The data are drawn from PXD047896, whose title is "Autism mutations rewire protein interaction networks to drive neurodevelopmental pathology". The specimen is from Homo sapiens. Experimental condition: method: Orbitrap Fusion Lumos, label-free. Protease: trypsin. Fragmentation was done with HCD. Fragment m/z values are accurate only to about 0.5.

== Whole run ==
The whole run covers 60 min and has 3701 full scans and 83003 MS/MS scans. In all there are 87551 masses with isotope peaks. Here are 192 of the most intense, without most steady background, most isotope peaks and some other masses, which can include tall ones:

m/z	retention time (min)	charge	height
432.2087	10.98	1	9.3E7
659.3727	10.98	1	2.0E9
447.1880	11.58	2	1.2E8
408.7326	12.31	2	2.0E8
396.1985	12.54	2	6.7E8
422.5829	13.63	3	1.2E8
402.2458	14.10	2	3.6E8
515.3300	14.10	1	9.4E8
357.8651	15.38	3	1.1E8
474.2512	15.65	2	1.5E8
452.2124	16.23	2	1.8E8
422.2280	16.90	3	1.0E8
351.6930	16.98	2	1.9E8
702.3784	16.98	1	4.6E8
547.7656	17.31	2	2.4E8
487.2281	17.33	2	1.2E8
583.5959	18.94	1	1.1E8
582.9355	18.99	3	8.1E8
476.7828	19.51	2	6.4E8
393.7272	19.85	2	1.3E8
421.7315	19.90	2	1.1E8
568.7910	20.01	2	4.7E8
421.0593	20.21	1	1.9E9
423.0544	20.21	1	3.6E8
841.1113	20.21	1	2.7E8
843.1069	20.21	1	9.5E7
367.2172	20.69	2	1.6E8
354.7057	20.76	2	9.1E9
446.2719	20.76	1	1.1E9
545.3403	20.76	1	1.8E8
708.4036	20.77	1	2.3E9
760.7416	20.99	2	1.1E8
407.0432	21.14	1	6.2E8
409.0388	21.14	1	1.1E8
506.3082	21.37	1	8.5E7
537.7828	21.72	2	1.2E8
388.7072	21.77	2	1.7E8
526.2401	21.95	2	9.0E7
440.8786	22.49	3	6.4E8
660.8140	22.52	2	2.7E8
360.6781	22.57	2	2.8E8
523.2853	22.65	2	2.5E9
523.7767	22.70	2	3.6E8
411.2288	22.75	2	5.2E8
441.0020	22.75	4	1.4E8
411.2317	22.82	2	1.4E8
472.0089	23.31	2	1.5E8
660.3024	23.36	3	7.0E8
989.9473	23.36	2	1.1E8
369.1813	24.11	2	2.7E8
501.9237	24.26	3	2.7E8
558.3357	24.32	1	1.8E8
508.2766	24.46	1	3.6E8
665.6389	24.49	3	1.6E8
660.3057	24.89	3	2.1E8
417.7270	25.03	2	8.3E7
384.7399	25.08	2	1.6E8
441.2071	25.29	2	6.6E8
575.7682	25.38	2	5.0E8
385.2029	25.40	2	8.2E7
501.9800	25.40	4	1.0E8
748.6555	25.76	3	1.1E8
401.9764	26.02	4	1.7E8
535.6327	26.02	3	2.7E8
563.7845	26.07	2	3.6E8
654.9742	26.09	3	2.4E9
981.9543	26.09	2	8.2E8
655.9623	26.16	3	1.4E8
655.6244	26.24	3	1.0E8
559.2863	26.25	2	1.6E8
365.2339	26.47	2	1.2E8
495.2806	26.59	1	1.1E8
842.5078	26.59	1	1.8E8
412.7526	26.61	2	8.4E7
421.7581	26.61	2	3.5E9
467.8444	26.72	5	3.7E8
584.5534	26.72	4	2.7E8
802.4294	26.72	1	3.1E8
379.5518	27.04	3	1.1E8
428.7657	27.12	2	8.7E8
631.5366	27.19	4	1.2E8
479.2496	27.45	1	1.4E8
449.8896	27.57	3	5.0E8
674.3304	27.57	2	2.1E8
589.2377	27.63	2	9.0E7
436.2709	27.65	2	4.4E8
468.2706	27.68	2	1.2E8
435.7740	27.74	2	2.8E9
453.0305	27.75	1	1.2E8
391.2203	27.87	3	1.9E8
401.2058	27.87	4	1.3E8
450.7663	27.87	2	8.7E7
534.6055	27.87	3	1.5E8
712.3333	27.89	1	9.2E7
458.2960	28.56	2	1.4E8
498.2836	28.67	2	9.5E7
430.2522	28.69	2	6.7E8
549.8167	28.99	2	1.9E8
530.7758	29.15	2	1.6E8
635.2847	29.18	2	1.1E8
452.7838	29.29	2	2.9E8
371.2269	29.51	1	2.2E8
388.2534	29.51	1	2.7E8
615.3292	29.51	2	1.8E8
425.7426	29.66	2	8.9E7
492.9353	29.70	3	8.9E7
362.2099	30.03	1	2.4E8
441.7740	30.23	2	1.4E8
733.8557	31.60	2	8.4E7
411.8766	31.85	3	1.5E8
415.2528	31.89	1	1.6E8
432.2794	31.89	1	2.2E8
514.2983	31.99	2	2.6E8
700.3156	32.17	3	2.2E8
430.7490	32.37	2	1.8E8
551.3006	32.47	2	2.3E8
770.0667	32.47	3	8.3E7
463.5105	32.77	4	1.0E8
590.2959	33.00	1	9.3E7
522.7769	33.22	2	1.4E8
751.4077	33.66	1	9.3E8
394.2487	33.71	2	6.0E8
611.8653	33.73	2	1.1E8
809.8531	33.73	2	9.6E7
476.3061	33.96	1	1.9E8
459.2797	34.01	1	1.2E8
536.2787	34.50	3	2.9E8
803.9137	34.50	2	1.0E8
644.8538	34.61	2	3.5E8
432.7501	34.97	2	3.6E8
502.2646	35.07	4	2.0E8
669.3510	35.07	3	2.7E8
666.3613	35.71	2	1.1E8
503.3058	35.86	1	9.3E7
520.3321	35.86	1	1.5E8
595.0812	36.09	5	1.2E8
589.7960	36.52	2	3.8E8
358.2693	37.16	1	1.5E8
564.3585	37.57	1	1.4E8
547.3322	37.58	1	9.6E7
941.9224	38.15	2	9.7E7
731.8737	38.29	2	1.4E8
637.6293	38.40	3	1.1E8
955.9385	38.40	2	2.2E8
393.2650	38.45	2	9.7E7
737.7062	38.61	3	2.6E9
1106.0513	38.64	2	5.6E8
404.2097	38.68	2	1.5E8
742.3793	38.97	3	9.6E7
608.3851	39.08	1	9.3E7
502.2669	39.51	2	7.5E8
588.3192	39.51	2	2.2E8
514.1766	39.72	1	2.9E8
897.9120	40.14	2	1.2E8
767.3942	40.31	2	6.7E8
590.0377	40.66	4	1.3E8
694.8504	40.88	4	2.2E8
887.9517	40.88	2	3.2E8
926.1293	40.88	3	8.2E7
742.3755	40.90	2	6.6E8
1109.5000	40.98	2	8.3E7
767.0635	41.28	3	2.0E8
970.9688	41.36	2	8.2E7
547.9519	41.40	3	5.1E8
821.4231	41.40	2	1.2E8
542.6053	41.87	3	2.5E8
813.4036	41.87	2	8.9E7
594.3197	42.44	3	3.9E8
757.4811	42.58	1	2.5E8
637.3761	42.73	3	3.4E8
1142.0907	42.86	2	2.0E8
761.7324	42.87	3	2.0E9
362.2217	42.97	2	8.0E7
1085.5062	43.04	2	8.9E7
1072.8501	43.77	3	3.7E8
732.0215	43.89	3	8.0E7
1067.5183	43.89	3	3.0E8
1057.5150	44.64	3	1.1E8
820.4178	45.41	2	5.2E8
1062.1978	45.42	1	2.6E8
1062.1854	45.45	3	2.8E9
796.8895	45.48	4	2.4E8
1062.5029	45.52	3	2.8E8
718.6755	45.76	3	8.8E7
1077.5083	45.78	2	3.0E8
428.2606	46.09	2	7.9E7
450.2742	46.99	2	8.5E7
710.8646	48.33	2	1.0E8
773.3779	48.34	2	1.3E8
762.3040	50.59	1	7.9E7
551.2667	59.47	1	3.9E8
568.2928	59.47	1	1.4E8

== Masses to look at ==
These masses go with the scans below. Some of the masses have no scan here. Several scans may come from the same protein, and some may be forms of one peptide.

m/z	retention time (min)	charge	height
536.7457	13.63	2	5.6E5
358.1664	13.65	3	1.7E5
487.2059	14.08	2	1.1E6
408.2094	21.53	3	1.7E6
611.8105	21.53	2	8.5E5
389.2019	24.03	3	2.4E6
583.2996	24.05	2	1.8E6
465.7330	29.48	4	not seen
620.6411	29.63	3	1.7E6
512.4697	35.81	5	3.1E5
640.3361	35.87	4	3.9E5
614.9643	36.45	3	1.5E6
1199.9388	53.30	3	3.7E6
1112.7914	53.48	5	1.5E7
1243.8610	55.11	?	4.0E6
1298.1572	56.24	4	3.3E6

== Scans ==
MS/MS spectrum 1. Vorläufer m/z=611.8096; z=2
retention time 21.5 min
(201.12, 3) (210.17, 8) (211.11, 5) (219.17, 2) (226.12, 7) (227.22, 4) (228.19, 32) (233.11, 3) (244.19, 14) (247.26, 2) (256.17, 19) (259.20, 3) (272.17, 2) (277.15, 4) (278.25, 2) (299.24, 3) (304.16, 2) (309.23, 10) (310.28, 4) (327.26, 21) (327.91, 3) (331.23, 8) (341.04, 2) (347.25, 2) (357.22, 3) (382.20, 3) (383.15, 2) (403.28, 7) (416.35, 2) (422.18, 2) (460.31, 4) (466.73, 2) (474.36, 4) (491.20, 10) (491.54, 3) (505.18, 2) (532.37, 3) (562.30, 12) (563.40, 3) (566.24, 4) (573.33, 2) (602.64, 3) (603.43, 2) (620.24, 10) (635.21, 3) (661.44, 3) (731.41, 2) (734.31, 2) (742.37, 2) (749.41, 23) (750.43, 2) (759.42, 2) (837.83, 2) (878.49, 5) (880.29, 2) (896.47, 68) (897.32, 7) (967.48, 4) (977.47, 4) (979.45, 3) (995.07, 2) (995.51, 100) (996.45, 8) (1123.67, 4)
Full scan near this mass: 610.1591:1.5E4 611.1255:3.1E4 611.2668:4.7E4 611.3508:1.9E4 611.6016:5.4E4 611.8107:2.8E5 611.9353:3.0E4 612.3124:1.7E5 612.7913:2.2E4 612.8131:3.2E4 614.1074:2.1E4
Shortlist:
1) VKVFEEC(+57.02)SPK, 99%
Interpreted peaks:
mz,ion
244.19,y2+
331.23,y3+
491.20,y4+
620.24,y5+
749.41,y6+
896.47,y7+
995.51,y8+
1123.67,y9+
562.30,y9++
228.19,b2+
327.26,b3+
474.36,b4+
979.45,b8+
226.12,y2-H2O+
731.41,y6-H2O+
878.49,y7-H2O+
977.47,y8-H2O+
210.17,b2-H2O+
309.23,b3-H2O+
299.24,a3+
750.43,y6+ M+1
897.32,y7+ M+1
996.45,y8+ M+1

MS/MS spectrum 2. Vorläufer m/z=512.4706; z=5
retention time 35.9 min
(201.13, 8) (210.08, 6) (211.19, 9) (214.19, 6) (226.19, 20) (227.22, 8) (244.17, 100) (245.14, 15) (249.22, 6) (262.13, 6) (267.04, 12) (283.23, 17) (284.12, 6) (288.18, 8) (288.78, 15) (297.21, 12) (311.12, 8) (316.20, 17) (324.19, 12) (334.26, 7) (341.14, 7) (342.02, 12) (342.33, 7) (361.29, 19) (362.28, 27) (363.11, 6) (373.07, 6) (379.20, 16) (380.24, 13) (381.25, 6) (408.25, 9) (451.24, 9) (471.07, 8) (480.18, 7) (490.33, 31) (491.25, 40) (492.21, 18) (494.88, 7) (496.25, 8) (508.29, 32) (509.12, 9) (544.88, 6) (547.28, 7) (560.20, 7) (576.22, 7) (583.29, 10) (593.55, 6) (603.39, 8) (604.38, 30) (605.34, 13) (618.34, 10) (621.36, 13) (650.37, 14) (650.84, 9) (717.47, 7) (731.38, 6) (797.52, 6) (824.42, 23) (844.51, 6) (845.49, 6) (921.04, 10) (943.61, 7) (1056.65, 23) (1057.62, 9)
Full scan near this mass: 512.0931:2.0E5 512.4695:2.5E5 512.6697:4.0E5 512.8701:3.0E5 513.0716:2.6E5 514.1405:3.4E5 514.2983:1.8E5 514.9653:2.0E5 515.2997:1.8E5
Shortlist:
1) QLHEIPAFYC(+57.02)PDKNKVNFIPK, 99%
Interpreted peaks:
mz,ion
244.17,y2+
618.34,y5+
717.47,y6+
845.49,y7+
650.37,y11++
921.04,y15++
379.20,b3+
508.29,b4+
621.36,b5+
311.12,b5++
226.19,y2-H2O+
361.29,b3-H2O+
362.28,b3-NH3+
490.33,b4-H2O+
491.25,b4-NH3+
603.39,b5-H2O+
604.38,b5-NH3+
214.19,a2+
363.11,b3-NH3+ M+1
492.21,b4-NH3+ M+1
605.34,b5-NH3+ M+1

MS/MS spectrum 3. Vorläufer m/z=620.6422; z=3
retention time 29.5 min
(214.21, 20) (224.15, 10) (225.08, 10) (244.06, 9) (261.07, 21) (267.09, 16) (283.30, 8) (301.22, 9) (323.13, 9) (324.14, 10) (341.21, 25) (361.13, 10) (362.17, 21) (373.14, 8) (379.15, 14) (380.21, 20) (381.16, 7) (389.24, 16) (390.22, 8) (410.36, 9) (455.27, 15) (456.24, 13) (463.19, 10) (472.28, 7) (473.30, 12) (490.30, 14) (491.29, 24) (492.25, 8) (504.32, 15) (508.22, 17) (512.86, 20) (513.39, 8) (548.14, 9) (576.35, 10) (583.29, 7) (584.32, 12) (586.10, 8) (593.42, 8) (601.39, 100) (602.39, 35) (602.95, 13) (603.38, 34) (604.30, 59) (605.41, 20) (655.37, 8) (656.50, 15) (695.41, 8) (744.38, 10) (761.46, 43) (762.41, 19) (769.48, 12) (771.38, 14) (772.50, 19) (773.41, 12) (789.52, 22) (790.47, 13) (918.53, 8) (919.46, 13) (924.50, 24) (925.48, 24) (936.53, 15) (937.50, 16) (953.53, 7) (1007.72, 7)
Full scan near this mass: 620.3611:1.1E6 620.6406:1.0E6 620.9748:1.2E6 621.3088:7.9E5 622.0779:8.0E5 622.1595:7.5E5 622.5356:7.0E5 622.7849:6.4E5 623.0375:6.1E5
Relative to scan 2, this peptide measures about 698.41 Da lighter. Shared peaks include that scan's b3+ and b4+. Shifted by that mass, divided by the ion's charge: that scan's y11++ to 301.22 (y5++ here).
Shortlist:
1) QLHEIPAFYC(+57.02)PDKNK, 99%
Interpreted peaks:
mz,ion
261.07,y2+
389.24,y3+
504.32,y4+
601.39,y5+
301.22,y5++
761.46,y6+
924.50,y7+
379.15,b3+
508.22,b4+
789.52,b7+
936.53,b8+
583.29,y5-H2O+
584.32,y5-NH3+
744.38,y6-NH3+
224.15,b2-H2O+
362.17,b3-NH3+
490.30,b4-H2O+
491.29,b4-NH3+
604.30,b5-NH3+
918.53,b8-H2O+
214.21,a2+
593.42,a5+
492.25,b4-NH3+ M+1
602.39,y5+ M+1
605.41,b5-NH3+ M+1
762.41,y6+ M+1
790.47,b7+ M+1

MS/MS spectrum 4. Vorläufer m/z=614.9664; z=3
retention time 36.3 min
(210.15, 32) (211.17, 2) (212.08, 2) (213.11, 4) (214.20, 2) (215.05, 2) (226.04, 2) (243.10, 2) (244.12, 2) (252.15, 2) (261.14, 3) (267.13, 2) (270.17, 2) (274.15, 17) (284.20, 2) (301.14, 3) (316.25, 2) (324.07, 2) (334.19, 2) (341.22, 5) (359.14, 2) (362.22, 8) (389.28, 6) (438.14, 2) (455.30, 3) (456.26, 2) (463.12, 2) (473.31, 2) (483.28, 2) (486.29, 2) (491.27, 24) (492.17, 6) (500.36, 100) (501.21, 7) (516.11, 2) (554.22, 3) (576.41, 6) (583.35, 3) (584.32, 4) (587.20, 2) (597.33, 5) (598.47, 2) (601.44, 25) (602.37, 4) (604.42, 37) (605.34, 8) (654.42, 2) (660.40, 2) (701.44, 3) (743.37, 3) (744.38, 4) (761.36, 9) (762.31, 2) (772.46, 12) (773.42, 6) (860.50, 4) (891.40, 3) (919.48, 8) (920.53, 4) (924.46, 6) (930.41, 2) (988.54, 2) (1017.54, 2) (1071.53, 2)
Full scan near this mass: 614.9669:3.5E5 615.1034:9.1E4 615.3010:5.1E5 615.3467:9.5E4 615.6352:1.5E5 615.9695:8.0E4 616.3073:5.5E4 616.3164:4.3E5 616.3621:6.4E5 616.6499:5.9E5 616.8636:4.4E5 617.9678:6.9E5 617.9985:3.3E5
Relative to scan 3, the neutral mass is about 17.03 Da lighter. The peaks in common include scan 3's y2+, y3+, y5+, y6+ and y7+. Shifted by that mass: that scan's b3+ to 362.22, b4+ to 491.27, b7+ to 772.46, b8+ to 919.48.
Shortlist:
1) (-17.03)-QLHEIPAFYC(+57.02)PDKNK, 99%
Interpreted peaks:
mz,ion
261.14,y2+
389.28,y3+
601.44,y5+
761.36,y6+
924.46,y7+
1071.53,y8+
362.22,b3+
491.27,b4+
604.42,b5+
701.44,b6+
772.46,b7+
919.48,b8+
244.12,y2-NH3+
583.35,y5-H2O+
584.32,y5-NH3+
743.37,y6-H2O+
744.38,y6-NH3+
473.31,b4-H2O+
334.19,a3+
492.17,b4+ M+1
602.37,y5+ M+1
605.34,b5+ M+1
762.31,y6+ M+1
773.42,b7+ M+1
920.53,b8+ M+1

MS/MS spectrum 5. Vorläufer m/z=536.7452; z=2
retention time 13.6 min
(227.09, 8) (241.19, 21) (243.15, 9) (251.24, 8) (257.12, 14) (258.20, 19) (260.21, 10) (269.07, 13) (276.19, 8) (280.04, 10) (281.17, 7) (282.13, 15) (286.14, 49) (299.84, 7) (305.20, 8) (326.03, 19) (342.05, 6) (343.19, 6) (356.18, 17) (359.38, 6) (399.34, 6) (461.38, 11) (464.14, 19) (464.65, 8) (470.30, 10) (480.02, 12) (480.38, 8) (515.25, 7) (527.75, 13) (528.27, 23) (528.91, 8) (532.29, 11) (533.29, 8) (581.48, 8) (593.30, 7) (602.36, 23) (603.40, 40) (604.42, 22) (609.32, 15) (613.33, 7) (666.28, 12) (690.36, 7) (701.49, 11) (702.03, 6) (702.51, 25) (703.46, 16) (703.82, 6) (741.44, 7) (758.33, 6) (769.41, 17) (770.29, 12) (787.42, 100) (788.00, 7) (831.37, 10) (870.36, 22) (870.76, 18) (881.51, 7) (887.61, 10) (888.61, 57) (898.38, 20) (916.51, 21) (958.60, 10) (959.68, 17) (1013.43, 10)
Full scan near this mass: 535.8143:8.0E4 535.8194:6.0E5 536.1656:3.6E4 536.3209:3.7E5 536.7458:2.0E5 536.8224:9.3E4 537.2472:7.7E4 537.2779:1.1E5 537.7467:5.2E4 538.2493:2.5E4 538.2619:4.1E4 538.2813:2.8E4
Shortlist:
1) REPPEGCER, 99%
Interpreted peaks:
mz,ion
464.14,y4+
593.30,y5+
690.36,y6+
787.42,y7+
916.51,y8+
286.14,b2+
480.38,b4+
609.32,b5+
305.20,b5++
666.28,b6+
769.41,b7+
898.38,b8+
269.07,b2-NH3+
881.51,b8-NH3+
258.20,a2+
741.44,a7+
527.75,precursor-H2O++

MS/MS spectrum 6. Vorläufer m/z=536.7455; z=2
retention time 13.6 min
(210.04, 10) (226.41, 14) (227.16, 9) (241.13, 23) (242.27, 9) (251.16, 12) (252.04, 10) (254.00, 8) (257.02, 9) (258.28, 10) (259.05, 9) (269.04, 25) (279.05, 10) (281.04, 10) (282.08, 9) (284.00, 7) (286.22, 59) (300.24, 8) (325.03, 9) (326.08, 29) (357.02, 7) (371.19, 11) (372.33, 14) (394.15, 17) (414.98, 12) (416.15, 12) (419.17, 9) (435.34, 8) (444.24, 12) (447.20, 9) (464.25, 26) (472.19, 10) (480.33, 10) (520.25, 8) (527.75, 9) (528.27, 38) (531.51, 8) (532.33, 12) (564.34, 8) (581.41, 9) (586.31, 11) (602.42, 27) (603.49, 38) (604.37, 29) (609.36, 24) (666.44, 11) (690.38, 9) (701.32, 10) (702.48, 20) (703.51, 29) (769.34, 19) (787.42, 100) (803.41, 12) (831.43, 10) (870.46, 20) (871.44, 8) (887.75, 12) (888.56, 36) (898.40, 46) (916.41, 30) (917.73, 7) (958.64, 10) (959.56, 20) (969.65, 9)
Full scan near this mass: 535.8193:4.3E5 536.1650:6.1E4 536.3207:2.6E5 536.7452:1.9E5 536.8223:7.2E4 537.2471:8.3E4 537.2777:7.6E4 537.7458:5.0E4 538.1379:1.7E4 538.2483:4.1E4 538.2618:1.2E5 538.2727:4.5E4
The same precursor as scan 5 and at about the same time. Shared peaks include scan 5's b5+, b6+, b7+, b8+, y4+, y6+, y7+ and y8+.
Shortlist:
1) REPPEGCER, 99%
Interpreted peaks:
mz,ion
464.25,y4+
690.38,y6+
787.42,y7+
916.41,y8+
286.22,b2+
480.33,b4+
609.36,b5+
666.44,b6+
769.34,b7+
898.40,b8+
447.20,y4-NH3+
258.28,a2+
527.75,precursor-H2O++

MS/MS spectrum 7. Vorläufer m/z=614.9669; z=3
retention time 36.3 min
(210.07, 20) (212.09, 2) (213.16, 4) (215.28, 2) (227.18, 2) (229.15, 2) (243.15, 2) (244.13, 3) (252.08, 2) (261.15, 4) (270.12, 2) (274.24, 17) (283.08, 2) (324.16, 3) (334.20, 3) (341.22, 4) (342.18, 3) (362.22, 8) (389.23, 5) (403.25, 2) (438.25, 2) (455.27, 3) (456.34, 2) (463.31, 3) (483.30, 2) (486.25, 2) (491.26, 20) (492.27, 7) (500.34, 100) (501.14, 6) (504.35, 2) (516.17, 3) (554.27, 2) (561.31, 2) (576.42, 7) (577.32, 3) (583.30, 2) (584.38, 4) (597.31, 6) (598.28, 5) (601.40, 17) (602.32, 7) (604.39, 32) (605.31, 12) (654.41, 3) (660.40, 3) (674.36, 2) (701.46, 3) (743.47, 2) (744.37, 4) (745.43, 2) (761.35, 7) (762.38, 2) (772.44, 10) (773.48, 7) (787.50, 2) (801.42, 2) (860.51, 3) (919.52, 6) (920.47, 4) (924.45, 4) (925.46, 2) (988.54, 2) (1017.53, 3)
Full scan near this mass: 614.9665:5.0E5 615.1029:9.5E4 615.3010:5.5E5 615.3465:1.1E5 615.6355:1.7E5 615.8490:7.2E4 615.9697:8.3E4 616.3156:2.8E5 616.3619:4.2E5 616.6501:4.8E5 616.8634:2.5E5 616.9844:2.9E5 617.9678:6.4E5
The same precursor as scan 4 and at about the same time. The peaks in common include that scan's b6+, b7+, b8+, y2+, y3+, y5+, y6+ and y7+.
Shortlist:
1) (-17.03)-QLHEIPAFYC(+57.02)PDKNK, 99%
Interpreted peaks:
mz,ion
261.15,y2+
389.23,y3+
504.35,y4+
601.40,y5+
761.35,y6+
924.45,y7+
362.22,b3+
491.26,b4+
604.39,b5+
701.46,b6+
772.44,b7+
919.52,b8+
243.15,y2-H2O+
244.13,y2-NH3+
584.38,y5-NH3+
744.37,y6-NH3+
334.20,a3+
492.27,b4+ M+1
602.32,y5+ M+1
605.31,b5+ M+1
745.43,y6-NH3+ M+1
762.38,y6+ M+1
920.47,b8+ M+1
925.46,y7+ M+1

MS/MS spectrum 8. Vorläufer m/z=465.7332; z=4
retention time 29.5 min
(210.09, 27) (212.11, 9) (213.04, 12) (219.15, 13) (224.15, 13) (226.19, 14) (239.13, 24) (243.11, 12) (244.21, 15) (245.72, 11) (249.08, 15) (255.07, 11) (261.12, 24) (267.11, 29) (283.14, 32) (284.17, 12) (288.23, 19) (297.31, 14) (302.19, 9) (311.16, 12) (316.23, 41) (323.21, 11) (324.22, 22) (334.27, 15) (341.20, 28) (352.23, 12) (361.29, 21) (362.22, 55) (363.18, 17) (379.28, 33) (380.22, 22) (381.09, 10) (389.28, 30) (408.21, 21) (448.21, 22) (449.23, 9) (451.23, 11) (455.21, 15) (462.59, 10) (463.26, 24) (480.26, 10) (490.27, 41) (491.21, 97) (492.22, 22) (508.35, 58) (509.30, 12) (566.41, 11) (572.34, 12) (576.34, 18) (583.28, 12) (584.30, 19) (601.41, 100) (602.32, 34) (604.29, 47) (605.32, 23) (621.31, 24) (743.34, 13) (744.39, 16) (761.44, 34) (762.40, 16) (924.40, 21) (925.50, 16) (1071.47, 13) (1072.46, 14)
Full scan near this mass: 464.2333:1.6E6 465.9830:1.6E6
Same neutral mass as scan 3, at another charge and at about the same time. The peaks in common include that scan's b3+, b4+, y2+, y3+, y5+, y6+ and y7+.
Shortlist:
1) QLHEIPAFYC(+57.02)PDKNK, 99%
Interpreted peaks:
mz,ion
261.12,y2+
389.28,y3+
601.41,y5+
761.44,y6+
924.40,y7+
1071.47,y8+
379.28,b3+
508.35,b4+
244.21,y2-NH3+
744.39,y6-NH3+
224.15,b2-H2O+
361.29,b3-H2O+
362.22,b3-NH3+
490.27,b4-H2O+
480.26,a4+
621.31,b5+ or b10-H2O++
363.18,b3-NH3+ M+1
509.30,b4+ M+1
602.32,y5+ M+1
762.40,y6+ M+1

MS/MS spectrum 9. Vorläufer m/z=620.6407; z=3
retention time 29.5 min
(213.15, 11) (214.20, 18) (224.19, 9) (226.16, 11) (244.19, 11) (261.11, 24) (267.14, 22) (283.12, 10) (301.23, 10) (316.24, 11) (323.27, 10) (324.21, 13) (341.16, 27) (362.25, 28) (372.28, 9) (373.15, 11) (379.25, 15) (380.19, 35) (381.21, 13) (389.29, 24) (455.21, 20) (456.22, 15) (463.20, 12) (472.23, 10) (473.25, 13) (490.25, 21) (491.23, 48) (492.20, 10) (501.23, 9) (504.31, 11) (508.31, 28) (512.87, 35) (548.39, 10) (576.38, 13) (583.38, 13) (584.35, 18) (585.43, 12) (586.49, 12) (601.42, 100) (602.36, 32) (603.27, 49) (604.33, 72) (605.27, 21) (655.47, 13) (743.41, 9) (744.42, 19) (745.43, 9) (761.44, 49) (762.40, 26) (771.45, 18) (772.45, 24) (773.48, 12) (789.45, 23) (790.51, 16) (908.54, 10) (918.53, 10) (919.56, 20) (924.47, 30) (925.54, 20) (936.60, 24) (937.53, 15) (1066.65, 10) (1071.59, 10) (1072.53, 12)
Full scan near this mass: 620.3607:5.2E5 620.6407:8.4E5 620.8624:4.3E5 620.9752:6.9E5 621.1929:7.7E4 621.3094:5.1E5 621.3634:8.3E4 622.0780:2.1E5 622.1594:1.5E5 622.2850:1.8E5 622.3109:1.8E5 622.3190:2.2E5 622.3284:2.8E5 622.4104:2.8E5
The same neutral mass as scan 8, in a different charge state and at about the same time. Shared peaks include scan 8's b3+, b4+, y2+, y3+, y5+, y6+, y7+ and y8+.
Shortlist:
1) QLHEIPAFYC(+57.02)PDKNK, 99%
Interpreted peaks:
mz,ion
261.11,y2+
389.29,y3+
504.31,y4+
601.42,y5+
301.23,y5++
761.44,y6+
924.47,y7+
1071.59,y8+
379.25,b3+
508.31,b4+
789.45,b7+
936.60,b8+
244.19,y2-NH3+
372.28,y3-NH3+
583.38,y5-H2O+
584.35,y5-NH3+
743.41,y6-H2O+
744.42,y6-NH3+
224.19,b2-H2O+
362.25,b3-NH3+
490.25,b4-H2O+
491.23,b4-NH3+
603.27,b5-H2O+
604.33,b5-NH3+
771.45,b7-H2O+
918.53,b8-H2O+
214.20,a2+
492.20,b4-NH3+ M+1
602.36,y5+ M+1
605.27,b5-NH3+ M+1
745.43,y6-NH3+ M+1
762.40,y6+ M+1
925.54,y7+ M+1
937.53,b8+ M+1

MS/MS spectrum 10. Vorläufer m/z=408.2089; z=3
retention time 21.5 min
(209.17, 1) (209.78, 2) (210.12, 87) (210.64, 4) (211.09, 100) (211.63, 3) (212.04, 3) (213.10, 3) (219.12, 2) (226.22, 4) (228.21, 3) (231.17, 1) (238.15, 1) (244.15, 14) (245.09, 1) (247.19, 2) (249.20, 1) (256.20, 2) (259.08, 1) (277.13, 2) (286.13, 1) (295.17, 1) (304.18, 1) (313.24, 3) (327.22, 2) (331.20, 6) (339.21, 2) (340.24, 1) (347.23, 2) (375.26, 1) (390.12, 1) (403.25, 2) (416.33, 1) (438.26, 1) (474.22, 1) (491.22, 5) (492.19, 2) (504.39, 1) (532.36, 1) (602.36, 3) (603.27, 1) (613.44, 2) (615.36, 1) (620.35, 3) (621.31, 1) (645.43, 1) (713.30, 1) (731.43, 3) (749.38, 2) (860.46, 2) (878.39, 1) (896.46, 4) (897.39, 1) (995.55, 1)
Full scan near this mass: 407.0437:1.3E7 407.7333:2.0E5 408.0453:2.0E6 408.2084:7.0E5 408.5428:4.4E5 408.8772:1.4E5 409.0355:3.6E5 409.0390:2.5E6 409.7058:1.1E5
Same neutral mass as scan 1, in a different charge state and at about the same time. The peaks in common include scan 1's b2+, y2+, y3+, y4+, y5+, y6+ and y7+.
Shortlist:
1) VKVFEEC(+57.02)SPK, 99%
Interpreted peaks:
mz,ion
244.15,y2+
331.20,y3+
491.22,y4+
620.35,y5+
749.38,y6+
896.46,y7+
228.21,b2+
226.22,y2-H2O+
313.24,y3-H2O+
602.36,y5-H2O+
210.12,b2-H2O+
211.09,b2-NH3+
492.19,y4+ M+1
621.31,y5+ M+1
897.39,y7+ M+1

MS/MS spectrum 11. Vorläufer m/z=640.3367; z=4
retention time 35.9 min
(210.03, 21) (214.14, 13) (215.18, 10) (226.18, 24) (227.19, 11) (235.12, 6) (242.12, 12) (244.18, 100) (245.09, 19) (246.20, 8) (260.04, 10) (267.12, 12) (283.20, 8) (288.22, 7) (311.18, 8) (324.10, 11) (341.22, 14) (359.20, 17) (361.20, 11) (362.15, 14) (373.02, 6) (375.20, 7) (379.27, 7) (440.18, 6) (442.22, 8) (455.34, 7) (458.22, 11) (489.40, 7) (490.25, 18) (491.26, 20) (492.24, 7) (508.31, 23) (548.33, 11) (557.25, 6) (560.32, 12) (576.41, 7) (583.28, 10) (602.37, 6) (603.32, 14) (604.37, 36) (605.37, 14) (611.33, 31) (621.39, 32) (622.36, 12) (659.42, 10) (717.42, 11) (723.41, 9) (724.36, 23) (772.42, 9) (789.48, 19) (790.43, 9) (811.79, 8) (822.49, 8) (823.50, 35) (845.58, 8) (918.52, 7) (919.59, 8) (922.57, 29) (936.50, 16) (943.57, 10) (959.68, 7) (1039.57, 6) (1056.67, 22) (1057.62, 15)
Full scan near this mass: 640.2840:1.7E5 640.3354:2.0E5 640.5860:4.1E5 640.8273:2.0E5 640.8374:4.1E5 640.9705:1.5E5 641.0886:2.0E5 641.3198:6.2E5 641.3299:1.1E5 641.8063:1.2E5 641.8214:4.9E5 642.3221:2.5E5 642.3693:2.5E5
The same neutral mass as scan 2, at another charge and at about the same time. Shared peaks include scan 2's b3+, b4+, b5+, b5++, y2+, y6+ and y7+.
Shortlist:
1) QLHEIPAFYC(+57.02)PDKNKVNFIPK, 99%
Interpreted peaks:
mz,ion
244.18,y2+
717.42,y6+
845.58,y7+
959.68,y8+
242.12,b2+
379.27,b3+
508.31,b4+
621.39,b5+
311.18,b5++
789.48,b7+
936.50,b8+
226.18,y2-H2O+
361.20,b3-H2O+
490.25,b4-H2O+
491.26,b4-NH3+
603.32,b5-H2O+
604.37,b5-NH3+
918.52,b8-H2O+
919.59,b8-NH3+
214.14,a2+
772.42,b7-NH3+ or b19+++
492.24,b4-NH3+ M+1
605.37,b5-NH3+ M+1
622.36,b5+ M+1
790.43,b7+ M+1

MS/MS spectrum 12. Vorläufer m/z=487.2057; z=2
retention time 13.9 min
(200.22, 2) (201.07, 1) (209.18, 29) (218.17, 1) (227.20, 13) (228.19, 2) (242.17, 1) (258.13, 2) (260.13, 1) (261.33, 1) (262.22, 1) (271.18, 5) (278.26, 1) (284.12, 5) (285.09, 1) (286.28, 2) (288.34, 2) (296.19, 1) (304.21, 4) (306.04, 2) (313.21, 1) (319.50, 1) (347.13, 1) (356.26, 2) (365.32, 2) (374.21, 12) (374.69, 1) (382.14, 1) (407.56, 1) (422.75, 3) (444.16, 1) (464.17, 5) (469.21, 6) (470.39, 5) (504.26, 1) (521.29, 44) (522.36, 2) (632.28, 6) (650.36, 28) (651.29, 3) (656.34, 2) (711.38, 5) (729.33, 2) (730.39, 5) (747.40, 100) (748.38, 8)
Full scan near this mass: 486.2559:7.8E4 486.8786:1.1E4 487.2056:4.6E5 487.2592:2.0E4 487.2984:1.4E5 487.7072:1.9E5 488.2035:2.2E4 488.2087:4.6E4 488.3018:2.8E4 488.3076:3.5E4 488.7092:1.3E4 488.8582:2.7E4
Shortlist:
1) EPPEGC(+57.02)ER, 99%
Interpreted peaks:
mz,ion
304.21,y2+
464.17,y3+
521.29,y4+
650.36,y5+
747.40,y6+
374.21,y6++
422.75,y7++
227.20,b2+
632.28,y5-H2O+
730.39,y6-NH3+
365.32,y6-H2O++
209.18,b2-H2O+
522.36,y4+ M+1
651.29,y5+ M+1
748.38,y6+ M+1

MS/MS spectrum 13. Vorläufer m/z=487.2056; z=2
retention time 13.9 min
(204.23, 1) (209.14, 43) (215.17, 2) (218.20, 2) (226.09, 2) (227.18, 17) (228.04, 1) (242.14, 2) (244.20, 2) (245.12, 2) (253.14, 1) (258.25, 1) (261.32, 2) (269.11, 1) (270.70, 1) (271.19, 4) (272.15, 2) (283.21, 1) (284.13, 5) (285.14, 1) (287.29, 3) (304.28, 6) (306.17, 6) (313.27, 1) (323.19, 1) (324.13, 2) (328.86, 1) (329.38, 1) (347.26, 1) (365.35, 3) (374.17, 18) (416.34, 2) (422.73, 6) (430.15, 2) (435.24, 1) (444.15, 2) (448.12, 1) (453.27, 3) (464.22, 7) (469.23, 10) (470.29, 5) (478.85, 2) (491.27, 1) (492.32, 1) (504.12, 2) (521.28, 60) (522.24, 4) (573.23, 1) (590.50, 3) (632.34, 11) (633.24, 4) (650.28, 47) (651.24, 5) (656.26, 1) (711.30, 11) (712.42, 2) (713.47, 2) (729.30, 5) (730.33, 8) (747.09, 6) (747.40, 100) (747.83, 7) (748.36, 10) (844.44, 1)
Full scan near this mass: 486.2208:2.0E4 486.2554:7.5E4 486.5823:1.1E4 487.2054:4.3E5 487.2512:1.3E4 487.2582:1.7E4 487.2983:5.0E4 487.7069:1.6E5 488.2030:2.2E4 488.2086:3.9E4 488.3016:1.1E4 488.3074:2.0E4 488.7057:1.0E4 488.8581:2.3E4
The same precursor as scan 12 and at about the same time. Shared peaks include scan 12's b2+, y2+, y3+, y4+, y5+, y6+, y6++ and y7++.
Shortlist:
1) EPPEGC(+57.02)ER, 99%
Interpreted peaks:
mz,ion
304.28,y2+
464.22,y3+
521.28,y4+
650.28,y5+
747.40,y6+
374.17,y6++
422.73,y7++
227.18,b2+
453.27,b4+
632.34,y5-H2O+
729.30,y6-H2O+
730.33,y6-NH3+
209.14,b2-H2O+
306.17,b3-H2O+
522.24,y4+ M+1
651.24,y5+ M+1

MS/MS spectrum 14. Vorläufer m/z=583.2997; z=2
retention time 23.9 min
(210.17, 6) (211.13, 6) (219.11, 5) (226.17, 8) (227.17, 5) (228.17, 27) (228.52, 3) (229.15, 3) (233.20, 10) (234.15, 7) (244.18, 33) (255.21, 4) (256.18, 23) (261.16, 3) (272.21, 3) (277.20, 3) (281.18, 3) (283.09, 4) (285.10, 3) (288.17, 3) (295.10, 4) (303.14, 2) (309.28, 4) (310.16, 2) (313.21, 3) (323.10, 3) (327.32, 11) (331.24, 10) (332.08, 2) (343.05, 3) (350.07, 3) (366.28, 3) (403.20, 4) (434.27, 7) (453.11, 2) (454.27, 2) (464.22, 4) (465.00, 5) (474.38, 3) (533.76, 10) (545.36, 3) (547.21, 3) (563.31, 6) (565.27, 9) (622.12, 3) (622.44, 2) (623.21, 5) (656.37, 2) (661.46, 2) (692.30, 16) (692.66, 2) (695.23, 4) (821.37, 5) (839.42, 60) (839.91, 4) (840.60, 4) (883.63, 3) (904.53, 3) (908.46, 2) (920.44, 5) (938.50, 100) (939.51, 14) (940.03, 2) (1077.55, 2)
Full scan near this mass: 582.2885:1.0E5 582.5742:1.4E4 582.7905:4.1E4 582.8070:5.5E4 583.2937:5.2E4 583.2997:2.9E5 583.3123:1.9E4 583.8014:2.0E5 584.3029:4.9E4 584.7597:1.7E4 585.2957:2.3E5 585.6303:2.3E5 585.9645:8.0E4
Against scan 1, this peptide measures about 57.02 Da lighter. Shared peaks include scan 1's b2+, b3+, b4+, y2+ and y3+. Moved by the same mass: scan 1's y4+ to 434.27, y5+ to 563.31, y6+ to 692.30, y7+ to 839.42, y8+ to 938.50.
Shortlist:
1) VKVFEECSPK, 99%
Interpreted peaks:
mz,ion
244.18,y2+
331.24,y3+
434.27,y4+
563.31,y5+
692.30,y6+
839.42,y7+
938.50,y8+
533.76,y9++
228.17,b2+
327.32,b3+
474.38,b4+
226.17,y2-H2O+
313.21,y3-H2O+
545.36,y5-H2O+
821.37,y7-H2O+
920.44,y8-H2O+
210.17,b2-H2O+
211.13,b2-NH3+
309.28,b3-H2O+
904.53,b8-H2O+
939.51,y8+ M+1

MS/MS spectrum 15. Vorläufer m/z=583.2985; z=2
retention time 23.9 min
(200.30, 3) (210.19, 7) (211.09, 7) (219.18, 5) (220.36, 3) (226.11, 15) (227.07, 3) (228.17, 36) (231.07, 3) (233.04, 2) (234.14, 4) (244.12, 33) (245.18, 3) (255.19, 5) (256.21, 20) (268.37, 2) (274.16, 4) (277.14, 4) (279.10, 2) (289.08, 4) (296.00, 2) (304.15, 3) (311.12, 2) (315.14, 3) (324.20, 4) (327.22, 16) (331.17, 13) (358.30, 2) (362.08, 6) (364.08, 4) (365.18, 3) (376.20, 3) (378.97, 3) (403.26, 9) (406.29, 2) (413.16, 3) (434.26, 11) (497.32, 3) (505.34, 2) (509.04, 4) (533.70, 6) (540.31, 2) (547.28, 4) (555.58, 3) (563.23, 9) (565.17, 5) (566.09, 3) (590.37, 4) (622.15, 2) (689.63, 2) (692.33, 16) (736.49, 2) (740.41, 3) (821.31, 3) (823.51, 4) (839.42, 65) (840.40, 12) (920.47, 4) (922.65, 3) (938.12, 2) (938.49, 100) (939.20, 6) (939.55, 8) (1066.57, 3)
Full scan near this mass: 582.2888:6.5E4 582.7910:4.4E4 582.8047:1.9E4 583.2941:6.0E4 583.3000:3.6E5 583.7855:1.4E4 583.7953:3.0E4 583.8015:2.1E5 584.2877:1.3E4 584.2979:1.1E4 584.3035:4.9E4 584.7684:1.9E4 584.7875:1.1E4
Same precursor as scan 14 and at about the same time. Shared peaks include scan 14's b3+, y2+, y3+, y4+, y5+, y6+, y7+ and y8+.
Shortlist:
1) VKVFEECSPK, 99%
Interpreted peaks:
mz,ion
244.12,y2+
331.17,y3+
434.26,y4+
563.23,y5+
692.33,y6+
839.42,y7+
938.49,y8+
1066.57,y9+
228.17,b2+
327.22,b3+
226.11,y2-H2O+
821.31,y7-H2O+
920.47,y8-H2O+
210.19,b2-H2O+
840.40,y7+ M+1

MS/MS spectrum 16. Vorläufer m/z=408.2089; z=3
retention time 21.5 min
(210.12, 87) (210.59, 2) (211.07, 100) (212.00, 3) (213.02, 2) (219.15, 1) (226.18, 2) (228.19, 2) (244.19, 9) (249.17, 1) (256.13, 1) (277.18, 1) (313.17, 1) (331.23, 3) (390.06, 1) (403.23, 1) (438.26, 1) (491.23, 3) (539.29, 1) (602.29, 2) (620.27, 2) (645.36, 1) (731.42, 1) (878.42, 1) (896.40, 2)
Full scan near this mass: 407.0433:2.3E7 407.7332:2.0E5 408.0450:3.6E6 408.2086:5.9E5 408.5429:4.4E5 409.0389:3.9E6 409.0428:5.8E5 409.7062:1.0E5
The same precursor as scan 10 and at about the same time. Recurring here: that scan's b2+, y2+, y3+, y4+, y5+ and y7+.
Shortlist:
1) VKVFEEC(+57.02)SPK, 99%
Interpreted peaks:
mz,ion
244.19,y2+
331.23,y3+
491.23,y4+
620.27,y5+
896.40,y7+
228.19,b2+
226.18,y2-H2O+
210.12,b2-H2O+
211.07,b2-NH3+

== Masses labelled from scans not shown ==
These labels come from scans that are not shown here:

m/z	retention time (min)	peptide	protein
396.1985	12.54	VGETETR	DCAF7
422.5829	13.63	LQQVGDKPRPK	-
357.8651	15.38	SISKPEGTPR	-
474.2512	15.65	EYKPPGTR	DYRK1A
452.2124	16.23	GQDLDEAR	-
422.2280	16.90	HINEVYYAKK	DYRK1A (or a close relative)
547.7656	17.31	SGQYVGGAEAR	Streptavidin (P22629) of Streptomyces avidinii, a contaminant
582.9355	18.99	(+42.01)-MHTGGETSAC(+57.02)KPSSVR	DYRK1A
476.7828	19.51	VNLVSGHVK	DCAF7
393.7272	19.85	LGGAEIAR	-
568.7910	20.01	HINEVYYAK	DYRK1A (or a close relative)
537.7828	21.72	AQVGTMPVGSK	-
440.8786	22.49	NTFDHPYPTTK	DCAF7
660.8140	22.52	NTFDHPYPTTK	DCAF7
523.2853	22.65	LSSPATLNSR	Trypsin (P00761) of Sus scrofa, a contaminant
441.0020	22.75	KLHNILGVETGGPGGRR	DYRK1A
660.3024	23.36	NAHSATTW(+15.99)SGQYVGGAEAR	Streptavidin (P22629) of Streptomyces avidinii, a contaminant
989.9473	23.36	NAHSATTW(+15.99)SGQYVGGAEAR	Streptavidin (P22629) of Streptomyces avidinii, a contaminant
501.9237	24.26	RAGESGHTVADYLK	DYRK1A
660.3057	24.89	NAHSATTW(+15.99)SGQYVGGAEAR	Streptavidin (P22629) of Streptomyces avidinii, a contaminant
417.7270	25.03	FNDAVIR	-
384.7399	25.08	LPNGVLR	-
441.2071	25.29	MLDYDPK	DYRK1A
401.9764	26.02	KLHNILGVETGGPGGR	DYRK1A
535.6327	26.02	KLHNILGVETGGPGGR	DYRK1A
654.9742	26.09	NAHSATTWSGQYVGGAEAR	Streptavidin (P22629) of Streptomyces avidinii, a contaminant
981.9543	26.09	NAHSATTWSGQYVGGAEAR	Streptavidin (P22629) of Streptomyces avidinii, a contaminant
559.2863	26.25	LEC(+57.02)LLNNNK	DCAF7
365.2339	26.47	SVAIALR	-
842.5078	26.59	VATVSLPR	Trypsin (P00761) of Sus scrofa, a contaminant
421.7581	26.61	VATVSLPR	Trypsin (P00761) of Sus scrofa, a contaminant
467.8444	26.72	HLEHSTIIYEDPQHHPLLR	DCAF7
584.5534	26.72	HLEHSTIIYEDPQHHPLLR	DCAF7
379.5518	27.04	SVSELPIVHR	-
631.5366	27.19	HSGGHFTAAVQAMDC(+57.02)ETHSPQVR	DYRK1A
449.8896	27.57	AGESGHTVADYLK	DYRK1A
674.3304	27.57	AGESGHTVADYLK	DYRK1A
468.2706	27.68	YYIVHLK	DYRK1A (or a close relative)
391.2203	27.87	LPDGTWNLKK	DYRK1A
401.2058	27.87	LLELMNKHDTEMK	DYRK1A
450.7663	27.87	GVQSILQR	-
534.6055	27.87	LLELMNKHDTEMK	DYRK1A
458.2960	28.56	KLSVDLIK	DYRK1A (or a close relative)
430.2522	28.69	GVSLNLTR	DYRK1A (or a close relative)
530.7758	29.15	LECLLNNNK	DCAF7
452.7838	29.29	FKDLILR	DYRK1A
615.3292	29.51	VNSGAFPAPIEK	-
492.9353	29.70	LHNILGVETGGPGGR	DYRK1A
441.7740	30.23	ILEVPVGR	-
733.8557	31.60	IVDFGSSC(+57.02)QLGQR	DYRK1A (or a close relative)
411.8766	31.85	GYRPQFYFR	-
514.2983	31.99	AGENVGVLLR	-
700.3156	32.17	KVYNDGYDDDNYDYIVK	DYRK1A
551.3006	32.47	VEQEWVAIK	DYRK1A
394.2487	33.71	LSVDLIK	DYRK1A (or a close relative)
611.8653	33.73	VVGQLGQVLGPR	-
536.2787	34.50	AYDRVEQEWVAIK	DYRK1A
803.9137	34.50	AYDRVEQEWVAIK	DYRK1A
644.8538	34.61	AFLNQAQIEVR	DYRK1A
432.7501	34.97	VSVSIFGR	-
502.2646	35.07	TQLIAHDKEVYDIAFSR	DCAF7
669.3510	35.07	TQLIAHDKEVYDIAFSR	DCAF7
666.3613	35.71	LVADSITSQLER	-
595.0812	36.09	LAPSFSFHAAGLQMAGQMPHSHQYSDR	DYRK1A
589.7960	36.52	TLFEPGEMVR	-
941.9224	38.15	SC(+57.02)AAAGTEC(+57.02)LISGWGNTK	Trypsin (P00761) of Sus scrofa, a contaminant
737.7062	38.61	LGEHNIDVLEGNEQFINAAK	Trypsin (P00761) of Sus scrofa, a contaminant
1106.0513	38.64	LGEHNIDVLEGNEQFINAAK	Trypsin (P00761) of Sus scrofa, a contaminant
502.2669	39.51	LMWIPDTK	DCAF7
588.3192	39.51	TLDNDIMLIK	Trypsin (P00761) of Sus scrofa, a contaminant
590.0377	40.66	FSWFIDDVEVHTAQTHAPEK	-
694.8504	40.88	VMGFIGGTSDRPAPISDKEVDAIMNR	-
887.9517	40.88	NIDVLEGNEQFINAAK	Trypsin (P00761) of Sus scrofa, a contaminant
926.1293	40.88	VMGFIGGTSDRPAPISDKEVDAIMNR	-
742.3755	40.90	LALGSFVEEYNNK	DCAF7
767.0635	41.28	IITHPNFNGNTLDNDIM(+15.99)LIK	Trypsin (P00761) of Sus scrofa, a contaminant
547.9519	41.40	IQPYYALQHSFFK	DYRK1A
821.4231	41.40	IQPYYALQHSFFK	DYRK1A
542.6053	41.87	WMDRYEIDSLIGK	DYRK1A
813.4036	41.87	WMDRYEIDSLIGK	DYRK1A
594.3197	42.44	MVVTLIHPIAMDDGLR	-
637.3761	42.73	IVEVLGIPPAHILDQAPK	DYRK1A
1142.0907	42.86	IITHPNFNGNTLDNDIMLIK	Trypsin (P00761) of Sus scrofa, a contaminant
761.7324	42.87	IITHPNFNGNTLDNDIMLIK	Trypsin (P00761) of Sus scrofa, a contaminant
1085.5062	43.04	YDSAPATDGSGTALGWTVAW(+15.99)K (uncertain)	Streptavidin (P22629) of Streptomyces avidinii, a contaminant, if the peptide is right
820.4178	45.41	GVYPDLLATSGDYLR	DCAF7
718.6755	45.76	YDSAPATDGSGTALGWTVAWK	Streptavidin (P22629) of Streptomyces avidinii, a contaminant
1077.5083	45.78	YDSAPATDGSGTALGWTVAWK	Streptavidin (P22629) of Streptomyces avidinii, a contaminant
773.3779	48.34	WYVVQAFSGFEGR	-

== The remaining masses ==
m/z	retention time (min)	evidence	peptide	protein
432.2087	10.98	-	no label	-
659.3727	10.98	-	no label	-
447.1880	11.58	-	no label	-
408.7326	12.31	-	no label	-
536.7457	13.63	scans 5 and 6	REPPEGCER	FAM117B (or a close relative)
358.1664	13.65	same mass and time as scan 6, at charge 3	REPPEGCER	FAM117B (or a close relative)
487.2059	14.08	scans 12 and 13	EPPEGC(+57.02)ER	FAM117B (or a close relative)
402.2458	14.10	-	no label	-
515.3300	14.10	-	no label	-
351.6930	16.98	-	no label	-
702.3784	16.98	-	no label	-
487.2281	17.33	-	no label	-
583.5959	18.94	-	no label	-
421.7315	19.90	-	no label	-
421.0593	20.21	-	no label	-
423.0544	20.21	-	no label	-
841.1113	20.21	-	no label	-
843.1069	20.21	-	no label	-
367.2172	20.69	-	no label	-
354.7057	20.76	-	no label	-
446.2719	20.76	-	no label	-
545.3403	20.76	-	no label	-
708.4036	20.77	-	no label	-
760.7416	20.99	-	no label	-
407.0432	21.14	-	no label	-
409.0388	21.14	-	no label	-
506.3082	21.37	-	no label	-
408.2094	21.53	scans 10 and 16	VKVFEEC(+57.02)SPK	FAM117B
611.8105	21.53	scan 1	VKVFEEC(+57.02)SPK	FAM117B
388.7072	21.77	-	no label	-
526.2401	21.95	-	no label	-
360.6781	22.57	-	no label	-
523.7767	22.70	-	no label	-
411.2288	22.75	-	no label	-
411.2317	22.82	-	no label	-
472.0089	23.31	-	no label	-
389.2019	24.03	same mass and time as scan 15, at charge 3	VKVFEECSPK	FAM117B
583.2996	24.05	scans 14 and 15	VKVFEECSPK	FAM117B
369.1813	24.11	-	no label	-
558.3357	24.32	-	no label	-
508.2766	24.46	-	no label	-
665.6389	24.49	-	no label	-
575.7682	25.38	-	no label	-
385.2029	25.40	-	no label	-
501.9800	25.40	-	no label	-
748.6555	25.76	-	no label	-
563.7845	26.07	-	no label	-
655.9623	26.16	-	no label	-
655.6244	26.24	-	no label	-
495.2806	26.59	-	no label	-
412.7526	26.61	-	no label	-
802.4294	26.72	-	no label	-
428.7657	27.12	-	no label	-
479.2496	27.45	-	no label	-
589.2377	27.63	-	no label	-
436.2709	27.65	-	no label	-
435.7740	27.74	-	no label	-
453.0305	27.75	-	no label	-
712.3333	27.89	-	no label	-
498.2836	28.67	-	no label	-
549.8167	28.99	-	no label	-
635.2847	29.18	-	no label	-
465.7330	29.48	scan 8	QLHEIPAFYC(+57.02)PDKNK	FAM117B
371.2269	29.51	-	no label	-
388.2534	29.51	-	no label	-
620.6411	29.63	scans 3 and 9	QLHEIPAFYC(+57.02)PDKNK	FAM117B
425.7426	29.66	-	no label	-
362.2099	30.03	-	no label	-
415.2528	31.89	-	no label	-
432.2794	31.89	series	likely a PEG-type polymer or detergent, in a series with steps of C2H4O	-
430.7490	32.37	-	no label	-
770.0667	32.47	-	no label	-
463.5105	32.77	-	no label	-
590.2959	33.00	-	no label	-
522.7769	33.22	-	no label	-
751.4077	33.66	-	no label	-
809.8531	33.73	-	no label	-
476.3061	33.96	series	likely a PEG-type polymer or detergent, in a series with steps of C2H4O	-
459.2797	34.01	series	likely a PEG-type polymer or detergent, in a series with steps of C2H4O	-
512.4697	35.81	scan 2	QLHEIPAFYC(+57.02)PDKNKVNFIPK	FAM117B
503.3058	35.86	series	likely a PEG-type polymer or detergent, in a series with steps of C2H4O	-
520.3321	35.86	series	likely a PEG-type polymer or detergent, in a series with steps of C2H4O	-
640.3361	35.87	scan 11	QLHEIPAFYC(+57.02)PDKNKVNFIPK	FAM117B
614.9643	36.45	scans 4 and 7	(-17.03)-QLHEIPAFYC(+57.02)PDKNK	FAM117B
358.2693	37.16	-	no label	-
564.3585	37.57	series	likely a PEG-type polymer or detergent, in a series with steps of C2H4O	-
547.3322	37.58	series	likely a PEG-type polymer or detergent, in a series with steps of C2H4O	-
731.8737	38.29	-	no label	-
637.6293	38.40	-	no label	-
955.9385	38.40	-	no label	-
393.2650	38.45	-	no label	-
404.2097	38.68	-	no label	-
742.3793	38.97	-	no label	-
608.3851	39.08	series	likely a PEG-type polymer or detergent, in a series with steps of C2H4O	-
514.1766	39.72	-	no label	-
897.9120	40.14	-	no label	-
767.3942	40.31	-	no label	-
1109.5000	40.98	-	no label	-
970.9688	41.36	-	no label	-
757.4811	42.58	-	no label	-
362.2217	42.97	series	likely a PEG-type polymer or detergent, in a series with steps of C2H4O	-
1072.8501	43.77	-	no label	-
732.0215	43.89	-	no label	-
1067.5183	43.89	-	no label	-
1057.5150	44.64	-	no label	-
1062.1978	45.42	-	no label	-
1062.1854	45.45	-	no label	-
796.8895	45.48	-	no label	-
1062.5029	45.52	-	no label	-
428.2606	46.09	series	likely a PEG-type polymer or detergent, in a series with steps of C2H4O	-
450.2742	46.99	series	likely a PEG-type polymer or detergent, in a series with steps of C2H4O	-
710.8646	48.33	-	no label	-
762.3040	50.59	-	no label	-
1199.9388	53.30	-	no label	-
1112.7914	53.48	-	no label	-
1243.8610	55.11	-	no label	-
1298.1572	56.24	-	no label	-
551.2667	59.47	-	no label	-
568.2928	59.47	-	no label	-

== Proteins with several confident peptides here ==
- Scans 1, 2, 3, 4, 5, 6, 7, 8, 9, 10, 11, 12, 13, 14, 15 and 16: 5 peptides of Protein FAM117B (FAM117B, Q6P1L5). These scans cover residues 468-507 of its 589 residues. 2 of the peptides could also come from a close relative.